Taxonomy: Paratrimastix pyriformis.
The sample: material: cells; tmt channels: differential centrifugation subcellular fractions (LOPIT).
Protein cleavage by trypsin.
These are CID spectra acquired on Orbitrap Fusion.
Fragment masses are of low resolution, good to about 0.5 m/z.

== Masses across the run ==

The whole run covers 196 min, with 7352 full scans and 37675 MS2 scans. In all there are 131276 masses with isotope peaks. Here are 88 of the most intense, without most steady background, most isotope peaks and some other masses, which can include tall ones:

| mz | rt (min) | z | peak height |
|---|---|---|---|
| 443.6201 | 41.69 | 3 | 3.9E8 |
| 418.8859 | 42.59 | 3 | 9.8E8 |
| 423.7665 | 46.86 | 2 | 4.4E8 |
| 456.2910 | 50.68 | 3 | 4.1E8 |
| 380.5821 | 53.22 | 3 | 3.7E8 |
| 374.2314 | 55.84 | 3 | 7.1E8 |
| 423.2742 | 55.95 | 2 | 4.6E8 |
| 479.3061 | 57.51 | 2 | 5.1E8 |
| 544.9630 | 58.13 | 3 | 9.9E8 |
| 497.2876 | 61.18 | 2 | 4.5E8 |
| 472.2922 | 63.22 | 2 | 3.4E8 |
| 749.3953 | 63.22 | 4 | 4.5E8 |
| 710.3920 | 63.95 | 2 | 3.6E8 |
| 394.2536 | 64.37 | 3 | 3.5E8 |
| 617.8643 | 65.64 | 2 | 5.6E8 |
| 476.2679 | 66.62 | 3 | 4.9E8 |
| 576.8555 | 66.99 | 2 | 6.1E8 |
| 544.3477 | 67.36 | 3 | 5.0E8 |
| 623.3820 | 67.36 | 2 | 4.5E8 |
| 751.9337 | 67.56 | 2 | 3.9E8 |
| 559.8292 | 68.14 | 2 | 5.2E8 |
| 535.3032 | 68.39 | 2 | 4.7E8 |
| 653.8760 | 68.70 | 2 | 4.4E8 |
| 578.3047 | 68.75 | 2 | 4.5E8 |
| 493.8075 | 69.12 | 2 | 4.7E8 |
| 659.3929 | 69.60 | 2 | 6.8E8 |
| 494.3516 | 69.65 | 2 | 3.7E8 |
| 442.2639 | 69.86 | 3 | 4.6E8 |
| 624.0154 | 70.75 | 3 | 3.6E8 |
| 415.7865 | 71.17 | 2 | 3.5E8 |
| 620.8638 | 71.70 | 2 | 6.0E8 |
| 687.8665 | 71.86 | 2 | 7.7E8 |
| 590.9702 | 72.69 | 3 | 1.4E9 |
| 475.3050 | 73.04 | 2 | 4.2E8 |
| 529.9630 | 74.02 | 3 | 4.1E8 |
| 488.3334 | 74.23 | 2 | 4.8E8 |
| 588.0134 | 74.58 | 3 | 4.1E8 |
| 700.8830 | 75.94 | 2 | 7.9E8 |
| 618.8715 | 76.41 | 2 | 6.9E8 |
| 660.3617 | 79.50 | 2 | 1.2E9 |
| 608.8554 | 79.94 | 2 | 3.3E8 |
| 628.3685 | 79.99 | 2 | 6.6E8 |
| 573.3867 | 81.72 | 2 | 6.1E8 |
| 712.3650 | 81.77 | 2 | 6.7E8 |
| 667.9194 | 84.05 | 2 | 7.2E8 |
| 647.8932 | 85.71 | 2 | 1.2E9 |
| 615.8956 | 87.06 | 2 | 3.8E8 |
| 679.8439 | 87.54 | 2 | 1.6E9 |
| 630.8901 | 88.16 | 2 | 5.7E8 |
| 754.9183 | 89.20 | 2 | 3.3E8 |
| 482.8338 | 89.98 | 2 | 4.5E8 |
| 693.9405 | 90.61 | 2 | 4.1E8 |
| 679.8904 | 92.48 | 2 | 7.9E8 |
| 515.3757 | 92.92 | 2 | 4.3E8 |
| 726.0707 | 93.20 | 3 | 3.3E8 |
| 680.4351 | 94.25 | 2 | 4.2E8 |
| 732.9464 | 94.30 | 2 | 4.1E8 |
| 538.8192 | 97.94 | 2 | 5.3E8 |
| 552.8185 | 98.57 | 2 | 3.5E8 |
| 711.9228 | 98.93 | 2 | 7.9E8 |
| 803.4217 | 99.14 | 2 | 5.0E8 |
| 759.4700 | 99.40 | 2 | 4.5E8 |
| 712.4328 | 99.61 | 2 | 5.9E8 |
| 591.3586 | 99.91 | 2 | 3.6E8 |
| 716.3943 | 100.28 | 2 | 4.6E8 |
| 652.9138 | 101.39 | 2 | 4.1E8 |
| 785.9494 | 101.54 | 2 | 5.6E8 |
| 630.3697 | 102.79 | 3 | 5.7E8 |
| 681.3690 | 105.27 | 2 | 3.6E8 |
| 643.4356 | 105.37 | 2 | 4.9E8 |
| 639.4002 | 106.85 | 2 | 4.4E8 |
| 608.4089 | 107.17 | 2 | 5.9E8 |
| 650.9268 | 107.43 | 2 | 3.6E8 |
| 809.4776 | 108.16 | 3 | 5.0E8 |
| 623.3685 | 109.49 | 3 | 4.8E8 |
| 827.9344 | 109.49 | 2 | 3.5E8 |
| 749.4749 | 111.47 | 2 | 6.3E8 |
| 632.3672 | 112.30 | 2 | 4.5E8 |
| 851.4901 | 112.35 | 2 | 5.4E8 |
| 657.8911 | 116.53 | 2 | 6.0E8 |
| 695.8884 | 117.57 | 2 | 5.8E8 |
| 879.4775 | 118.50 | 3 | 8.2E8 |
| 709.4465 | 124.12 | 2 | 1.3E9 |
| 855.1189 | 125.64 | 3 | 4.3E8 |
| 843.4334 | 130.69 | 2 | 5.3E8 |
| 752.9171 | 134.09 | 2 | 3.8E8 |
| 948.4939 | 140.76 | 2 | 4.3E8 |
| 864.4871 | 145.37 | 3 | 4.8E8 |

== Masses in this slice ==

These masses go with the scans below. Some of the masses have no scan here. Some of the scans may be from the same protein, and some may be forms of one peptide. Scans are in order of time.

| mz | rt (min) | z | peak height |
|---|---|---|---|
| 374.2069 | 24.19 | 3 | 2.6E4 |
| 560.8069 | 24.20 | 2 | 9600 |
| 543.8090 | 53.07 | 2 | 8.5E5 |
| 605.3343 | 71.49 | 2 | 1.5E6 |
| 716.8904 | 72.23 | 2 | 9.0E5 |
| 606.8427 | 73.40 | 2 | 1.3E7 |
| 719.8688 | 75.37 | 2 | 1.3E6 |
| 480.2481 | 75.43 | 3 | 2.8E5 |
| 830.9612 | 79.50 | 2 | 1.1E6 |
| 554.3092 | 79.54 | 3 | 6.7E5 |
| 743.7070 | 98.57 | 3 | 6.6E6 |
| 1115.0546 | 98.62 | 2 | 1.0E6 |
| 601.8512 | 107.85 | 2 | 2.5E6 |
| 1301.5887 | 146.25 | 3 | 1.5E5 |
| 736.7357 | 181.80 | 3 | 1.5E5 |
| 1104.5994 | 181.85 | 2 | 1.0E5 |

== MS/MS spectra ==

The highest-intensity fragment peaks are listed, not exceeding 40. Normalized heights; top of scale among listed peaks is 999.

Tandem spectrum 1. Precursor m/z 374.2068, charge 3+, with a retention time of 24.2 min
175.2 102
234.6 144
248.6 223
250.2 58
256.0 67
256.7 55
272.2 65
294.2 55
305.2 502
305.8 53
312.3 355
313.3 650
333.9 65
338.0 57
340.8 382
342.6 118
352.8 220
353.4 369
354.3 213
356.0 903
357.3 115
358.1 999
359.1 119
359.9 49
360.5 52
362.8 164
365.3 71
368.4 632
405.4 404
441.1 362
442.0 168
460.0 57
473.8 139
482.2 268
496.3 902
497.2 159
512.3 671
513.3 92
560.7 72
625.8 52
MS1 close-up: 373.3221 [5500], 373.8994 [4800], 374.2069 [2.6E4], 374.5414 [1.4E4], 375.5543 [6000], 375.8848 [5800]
Possible peptides:
* (tmt)-EHLAEHR, secure
Source protein: TBC1 domain family member 31 (PAPYR_2351, A0ABQ8UQ72)
Labelled peaks:
- y1, 175.2
- y2, 312.3
- y3, 441.1
- y4, 512.3
- y4^2, 256.7
- y5^2, 313.3
- b2, 496.3
- b2^2, 248.6
- b3^2, 305.2
- b4^2, 340.8
- b5^2, 405.4
- b6^2, 473.8
- y2-18, 294.2
- parent-18^3, 368.4
- b2+i, 497.2
- y4+i, 513.3

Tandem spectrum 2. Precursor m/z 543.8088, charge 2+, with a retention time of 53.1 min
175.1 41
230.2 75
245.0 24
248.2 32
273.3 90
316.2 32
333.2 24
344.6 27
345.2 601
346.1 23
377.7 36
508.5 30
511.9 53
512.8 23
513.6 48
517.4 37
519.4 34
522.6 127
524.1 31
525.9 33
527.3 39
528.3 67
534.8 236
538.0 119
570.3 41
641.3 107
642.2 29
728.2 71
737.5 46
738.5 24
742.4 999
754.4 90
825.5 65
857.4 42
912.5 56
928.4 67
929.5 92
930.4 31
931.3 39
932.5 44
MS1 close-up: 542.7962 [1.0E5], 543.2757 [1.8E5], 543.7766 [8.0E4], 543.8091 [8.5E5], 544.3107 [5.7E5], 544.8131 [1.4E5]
Possible peptides:
* (tmt)-DPGAAIASR, secure
Source protein: Phospholipase B-like (PAPYR_3662, A0ABQ8UPQ3)
Labelled peaks:
- y1, 175.1
- y3, 333.2
- y5, 517.4
- y8, 742.4
- b1, 345.2
- b5, 641.3
- b6, 754.4
- b7, 825.5
- b8, 912.5
- y2-17, 245.0
- y3-17, 316.2
- parent-18^2, 534.8
- b5+i, 642.2

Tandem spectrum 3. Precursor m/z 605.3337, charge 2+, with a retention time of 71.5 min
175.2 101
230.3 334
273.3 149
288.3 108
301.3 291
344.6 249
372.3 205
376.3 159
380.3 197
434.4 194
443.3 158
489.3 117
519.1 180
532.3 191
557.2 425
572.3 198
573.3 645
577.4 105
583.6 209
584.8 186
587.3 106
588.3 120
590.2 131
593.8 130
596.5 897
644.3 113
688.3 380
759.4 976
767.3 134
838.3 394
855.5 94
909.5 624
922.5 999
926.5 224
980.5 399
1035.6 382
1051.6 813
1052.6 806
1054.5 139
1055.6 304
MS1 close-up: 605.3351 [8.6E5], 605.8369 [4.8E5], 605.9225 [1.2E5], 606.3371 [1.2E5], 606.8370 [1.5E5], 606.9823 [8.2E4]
Possible peptides:
* (tmt)-AAANMAYLR, secure
Source protein: a variant or close relative of CUB domain-containing protein (PAPYR_7370, A0ABQ8UIV4)
Labelled peaks:
- y1, 175.2
- y2, 288.3
- y6, 767.3
- y7, 838.3
- y8, 909.5
- b1, 301.3
- b2, 372.3
- b3, 443.3
- b4, 557.2
- b5, 688.3
- b6, 759.4
- b7, 922.5
- b8, 1035.6
- a1, 273.3
- parent-18^2, 596.5

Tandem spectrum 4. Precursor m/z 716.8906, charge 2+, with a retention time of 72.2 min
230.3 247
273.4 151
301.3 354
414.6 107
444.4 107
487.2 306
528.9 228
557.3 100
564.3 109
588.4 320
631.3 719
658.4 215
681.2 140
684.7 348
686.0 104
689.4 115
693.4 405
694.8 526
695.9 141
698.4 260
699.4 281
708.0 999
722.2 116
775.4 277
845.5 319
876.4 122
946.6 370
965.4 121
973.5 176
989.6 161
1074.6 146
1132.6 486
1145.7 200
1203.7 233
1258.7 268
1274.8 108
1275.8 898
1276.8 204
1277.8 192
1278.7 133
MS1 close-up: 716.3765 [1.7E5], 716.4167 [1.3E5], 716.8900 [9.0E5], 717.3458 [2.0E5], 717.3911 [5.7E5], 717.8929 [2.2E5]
Possible peptides:
* (tmt)-AWTEQQTALR, secure
Source protein: TBC1 domain family member 31 (PAPYR_2351, A0ABQ8UQ72)
Labelled peaks:
- y7, 845.5
- y8, 946.6
- y9, 1132.6
- b1, 301.3
- b2, 487.2
- b6, 973.5
- b7, 1074.6
- b8, 1145.7
- b9, 1258.7
- y6-18, 698.4
- a1, 273.4
- a4, 689.4
- y5 or b3, 588.4
- b4-18 or y6-17, 699.4
- parent-18^2, 708.0

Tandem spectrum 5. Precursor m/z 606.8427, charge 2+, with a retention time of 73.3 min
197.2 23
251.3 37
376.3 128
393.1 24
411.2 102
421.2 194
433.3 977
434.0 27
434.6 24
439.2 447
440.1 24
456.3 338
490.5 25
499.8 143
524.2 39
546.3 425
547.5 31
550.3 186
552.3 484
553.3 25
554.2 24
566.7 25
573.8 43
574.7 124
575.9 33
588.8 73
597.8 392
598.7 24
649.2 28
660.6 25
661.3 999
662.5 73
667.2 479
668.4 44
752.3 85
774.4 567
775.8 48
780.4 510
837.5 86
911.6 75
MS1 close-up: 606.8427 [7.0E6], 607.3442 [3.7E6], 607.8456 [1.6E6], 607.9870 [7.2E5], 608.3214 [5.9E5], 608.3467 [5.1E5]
Possible peptides:
* (ac)-ATSHLDIGK(tmt), secure
Source protein: NTF2-related export protein (PAPYR_9202, A0ABQ8UG37)
Labelled peaks:
- y1, 376.3
- y2, 433.3
- y3, 546.3
- y4, 661.3
- y5, 774.4
- y6, 911.6
- y6^2, 456.3
- y7^2, 499.8
- y8^2, 550.3
- b4, 439.2
- b5, 552.3
- b6, 667.2
- b7, 780.4
- b8, 837.5
- b2-18, 197.2
- b4-18, 421.2
- b6-18, 649.2
- a4, 411.2
- a5, 524.2
- a7, 752.3
- parent-18^2, 597.8
- b4+i, 440.1
- y3+i, 547.5
- b5+i, 553.3
- y4+i, 662.5
- b6+i, 668.4

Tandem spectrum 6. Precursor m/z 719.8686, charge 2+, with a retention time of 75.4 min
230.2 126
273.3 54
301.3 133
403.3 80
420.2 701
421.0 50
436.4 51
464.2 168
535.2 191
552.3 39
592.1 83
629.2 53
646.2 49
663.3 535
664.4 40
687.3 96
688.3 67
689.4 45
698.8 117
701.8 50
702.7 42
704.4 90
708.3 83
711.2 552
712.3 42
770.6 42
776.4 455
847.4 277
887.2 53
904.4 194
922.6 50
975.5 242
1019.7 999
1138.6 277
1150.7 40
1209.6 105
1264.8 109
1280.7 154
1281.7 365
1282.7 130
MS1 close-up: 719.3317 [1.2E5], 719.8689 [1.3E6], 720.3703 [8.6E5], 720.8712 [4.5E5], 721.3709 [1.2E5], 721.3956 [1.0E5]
Possible peptides:
* (tmt)-AYAQIAGDMNR, secure
Source protein: Meiosis-specific nuclear structural protein 1 (PAPYR_3544, A0ABQ8UR29)
Labelled peaks:
- y3, 420.2
- y5, 592.1
- y7, 776.4
- y9, 975.5
- y10, 1138.6
- b1, 301.3
- b2, 464.2
- b6, 847.4
- b8, 1019.7
- b9, 1150.7
- b10, 1264.8
- y3-17, 403.3
- a1, 273.3
- a2, 436.4
- y4 or b3, 535.2
- y6 or b4, 663.3
- y8 or b7, 904.4
- parent-18^2, 711.2

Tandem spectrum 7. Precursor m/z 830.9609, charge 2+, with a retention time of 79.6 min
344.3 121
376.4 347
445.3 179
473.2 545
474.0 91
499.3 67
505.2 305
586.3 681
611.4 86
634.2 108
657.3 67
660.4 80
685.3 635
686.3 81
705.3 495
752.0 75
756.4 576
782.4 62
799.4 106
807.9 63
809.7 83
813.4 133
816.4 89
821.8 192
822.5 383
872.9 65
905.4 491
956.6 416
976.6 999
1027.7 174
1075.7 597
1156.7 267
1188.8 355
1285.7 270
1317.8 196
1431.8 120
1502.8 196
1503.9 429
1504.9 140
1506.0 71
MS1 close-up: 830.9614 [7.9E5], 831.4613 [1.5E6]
Possible peptides:
* (tmt)-NELVAAEAEEK(tmt), secure
Source protein: Meiosis-specific nuclear structural protein 1 (PAPYR_3544, A0ABQ8UR29)
Labelled peaks:
- y1, 376.4
- y2, 505.2
- y3, 634.2
- y4, 705.3
- y6, 905.4
- y7, 976.6
- y8, 1075.7
- y9, 1188.8
- y10, 1317.8
- b1, 344.3
- b2, 473.2
- b3, 586.3
- b4, 685.3
- b5, 756.4
- b7, 956.6
- b8, 1027.7
- b9, 1156.7
- b10, 1285.7
- y5-18, 816.4
- b6-18, 809.7
- a2, 445.3
- a4, 657.3
- a6, 799.4
- parent-18^2, 821.8
- b2+i, 474.0
- b4+i, 686.3

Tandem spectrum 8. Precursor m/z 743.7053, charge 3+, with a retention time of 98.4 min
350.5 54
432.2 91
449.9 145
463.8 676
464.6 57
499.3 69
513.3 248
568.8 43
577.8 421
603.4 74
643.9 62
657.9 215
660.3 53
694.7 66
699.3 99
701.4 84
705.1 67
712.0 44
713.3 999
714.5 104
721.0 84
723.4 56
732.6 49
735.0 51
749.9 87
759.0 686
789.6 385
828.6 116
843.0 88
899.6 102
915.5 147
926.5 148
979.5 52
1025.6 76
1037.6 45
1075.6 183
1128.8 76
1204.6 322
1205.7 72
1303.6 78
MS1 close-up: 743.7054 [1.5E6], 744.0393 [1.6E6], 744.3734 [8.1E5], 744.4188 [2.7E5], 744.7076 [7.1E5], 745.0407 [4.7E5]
Possible peptides:
* (tmt)-FIIGEHVEC(cam)SDPALC(cam)PR, secure
Source protein: CUB domain-containing protein (PAPYR_7370, A0ABQ8UIV4)
Labelled peaks:
- y3, 432.2
- y6, 713.3
- y7, 828.6
- y8, 915.5
- y9, 1075.6
- y10, 1204.6
- y11, 1303.6
- y12^2, 721.0
- b3, 603.4
- b4, 660.3
- b5, 789.6
- b6, 926.5
- b6^2, 463.8
- b7, 1025.6
- b7^2, 513.3
- b8^2, 577.8
- b9^2, 657.9
- b10^2, 701.4
- b11^2, 759.0
- b13^2, 843.0
- b14^2, 899.6
- b15^2, 979.5
- y12-18^2, 712.0
- b8-18^2, 568.8
- b11-18^2, 749.9
- y6+i, 714.5
- y10+i, 1205.7

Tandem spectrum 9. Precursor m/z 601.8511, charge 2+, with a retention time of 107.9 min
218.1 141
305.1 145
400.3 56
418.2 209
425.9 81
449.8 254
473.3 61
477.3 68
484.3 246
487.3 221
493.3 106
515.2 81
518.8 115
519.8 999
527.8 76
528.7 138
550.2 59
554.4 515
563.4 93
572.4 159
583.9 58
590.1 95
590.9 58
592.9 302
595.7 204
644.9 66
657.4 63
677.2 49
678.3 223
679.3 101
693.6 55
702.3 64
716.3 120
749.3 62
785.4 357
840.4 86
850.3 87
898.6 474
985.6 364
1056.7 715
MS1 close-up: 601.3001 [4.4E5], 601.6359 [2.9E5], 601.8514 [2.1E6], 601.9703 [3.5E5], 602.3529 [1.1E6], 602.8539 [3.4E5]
Possible peptides:
* (tmt)-ASVLGQLSAQ, secure
Source protein: CUB domain-containing protein (PAPYR_7370, A0ABQ8UIV4)
Labelled peaks:
- y2, 218.1
- y3, 305.1
- y4, 418.2
- y7, 716.3
- b3, 487.3
- b5, 657.4
- b6, 785.4
- b7, 898.6
- b8, 985.6
- b9, 1056.7
- y4-18, 400.3
- a4, 572.4
- parent-18^2, 592.9

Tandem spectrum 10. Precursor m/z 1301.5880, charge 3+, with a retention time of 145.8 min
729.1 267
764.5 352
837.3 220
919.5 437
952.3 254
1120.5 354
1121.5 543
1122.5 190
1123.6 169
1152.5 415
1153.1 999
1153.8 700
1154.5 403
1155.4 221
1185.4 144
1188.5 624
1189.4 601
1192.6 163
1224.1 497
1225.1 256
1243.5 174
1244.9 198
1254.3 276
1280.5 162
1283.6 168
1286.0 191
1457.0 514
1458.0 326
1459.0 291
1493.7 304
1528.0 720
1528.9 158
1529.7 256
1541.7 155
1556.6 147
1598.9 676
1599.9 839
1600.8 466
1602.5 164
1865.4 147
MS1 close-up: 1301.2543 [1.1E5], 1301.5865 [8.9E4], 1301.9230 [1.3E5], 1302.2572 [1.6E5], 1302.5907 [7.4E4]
Possible peptides:
* (tmt)-C(cam)SDQAQPIDLVAAPGAIYEADGM(ox)YPADMGC(cam)QWR selected as M+1, probable
Source protein: CUB domain-containing protein (PAPYR_7370, A0ABQ8UIV4)
Labelled peaks:
- y6, 837.3
- y7, 952.3
- y9, 1120.5
- y10, 1283.6
- y13, 1602.5
- y20^2, 1152.5
- y28^2, 1556.6
- b6, 919.5
- b9, 1244.9
- b11, 1457.0
- b11^2, 729.1
- b12, 1528.0
- b13 or b28^2, 1598.9
- b11+i, 1458.0
- b12+i, 1528.9

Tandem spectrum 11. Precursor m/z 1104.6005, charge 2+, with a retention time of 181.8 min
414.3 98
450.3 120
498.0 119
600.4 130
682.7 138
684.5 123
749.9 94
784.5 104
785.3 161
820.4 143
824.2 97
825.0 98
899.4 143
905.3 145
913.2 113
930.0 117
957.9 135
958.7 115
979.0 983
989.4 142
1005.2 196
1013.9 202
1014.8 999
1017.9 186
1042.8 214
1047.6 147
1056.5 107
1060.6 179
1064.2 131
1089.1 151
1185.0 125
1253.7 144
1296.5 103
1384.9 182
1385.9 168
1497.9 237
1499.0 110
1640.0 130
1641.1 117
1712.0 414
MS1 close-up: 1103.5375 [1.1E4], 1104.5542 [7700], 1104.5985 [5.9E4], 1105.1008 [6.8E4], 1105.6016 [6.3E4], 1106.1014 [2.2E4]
Possible peptides:
* (tmt)-ASVLGQLSAQSILAAANMAY, probable
Source protein: a variant or close relative of CUB domain-containing protein (PAPYR_7370, A0ABQ8UIV4)
Labelled peaks:
- b4, 600.4
- b12, 1384.9
- b13, 1497.9
- b15, 1640.0
- b11-18, 1253.7
- b12+i, 1385.9
- b13+i, 1499.0
- b15+i, 1641.1

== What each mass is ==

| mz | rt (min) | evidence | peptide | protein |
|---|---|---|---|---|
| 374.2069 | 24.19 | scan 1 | (tmt)-EHLAEHR | TBC1 domain family member 31 (A0ABQ8UQ72) |
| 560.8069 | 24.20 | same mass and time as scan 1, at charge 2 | (tmt)-EHLAEHR | TBC1 domain family member 31 (A0ABQ8UQ72) |
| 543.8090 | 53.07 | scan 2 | (tmt)-DPGAAIASR | Phospholipase B-like (A0ABQ8UPQ3) |
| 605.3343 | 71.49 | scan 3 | (tmt)-AAANMAYLR | a variant or close relative of CUB domain-containing protein (A0ABQ8UIV4) |
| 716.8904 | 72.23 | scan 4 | (tmt)-AWTEQQTALR | TBC1 domain family member 31 (A0ABQ8UQ72) |
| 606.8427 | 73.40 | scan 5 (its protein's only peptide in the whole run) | (ac)-ATSHLDIGK(tmt) | NTF2-related export protein (A0ABQ8UG37) (rests on one peptide) |
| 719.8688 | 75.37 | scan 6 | (tmt)-AYAQIAGDMNR | Meiosis-specific nuclear structural protein 1 (A0ABQ8UR29) |
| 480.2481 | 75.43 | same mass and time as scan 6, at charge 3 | (tmt)-AYAQIAGDMNR | Meiosis-specific nuclear structural protein 1 (A0ABQ8UR29) |
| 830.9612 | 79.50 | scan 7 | (tmt)-NELVAAEAEEK(tmt) | Meiosis-specific nuclear structural protein 1 (A0ABQ8UR29) |
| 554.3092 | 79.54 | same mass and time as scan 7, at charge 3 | (tmt)-NELVAAEAEEK(tmt) | Meiosis-specific nuclear structural protein 1 (A0ABQ8UR29) |
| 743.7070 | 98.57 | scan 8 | (tmt)-FIIGEHVEC(cam)SDPALC(cam)PR | CUB domain-containing protein (A0ABQ8UIV4) |
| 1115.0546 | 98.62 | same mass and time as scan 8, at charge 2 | (tmt)-FIIGEHVEC(cam)SDPALC(cam)PR | CUB domain-containing protein (A0ABQ8UIV4) |
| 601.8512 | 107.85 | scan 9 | (tmt)-ASVLGQLSAQ | CUB domain-containing protein (A0ABQ8UIV4) |
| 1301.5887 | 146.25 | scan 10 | (tmt)-C(cam)SDQAQPIDLVAAPGAIYEADGM(ox)YPADMGC(cam)QWR selected as M+1 | CUB domain-containing protein (A0ABQ8UIV4) |
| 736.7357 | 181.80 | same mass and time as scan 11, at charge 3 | (tmt)-ASVLGQLSAQSILAAANMAY | a variant or close relative of CUB domain-containing protein (A0ABQ8UIV4) |
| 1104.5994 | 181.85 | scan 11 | (tmt)-ASVLGQLSAQSILAAANMAY | a variant or close relative of CUB domain-containing protein (A0ABQ8UIV4) |

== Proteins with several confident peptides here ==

- Scans 1 and 4: 2 peptides of TBC1 domain family member 31 (PAPYR_2351, A0ABQ8UQ72). These scans cover residues 2558-2567 and 2689-2695 of its 5430 residues.
- Scans 3, 8, 9, 10 and 11: 5 peptides of CUB domain-containing protein (PAPYR_7370, A0ABQ8UIV4) or of its close relatives.
- Scans 6 and 7: 2 peptides of Meiosis-specific nuclear structural protein 1 (PAPYR_3544, A0ABQ8UR29). These scans cover residues 293-303 and 316-326 of its 609 residues.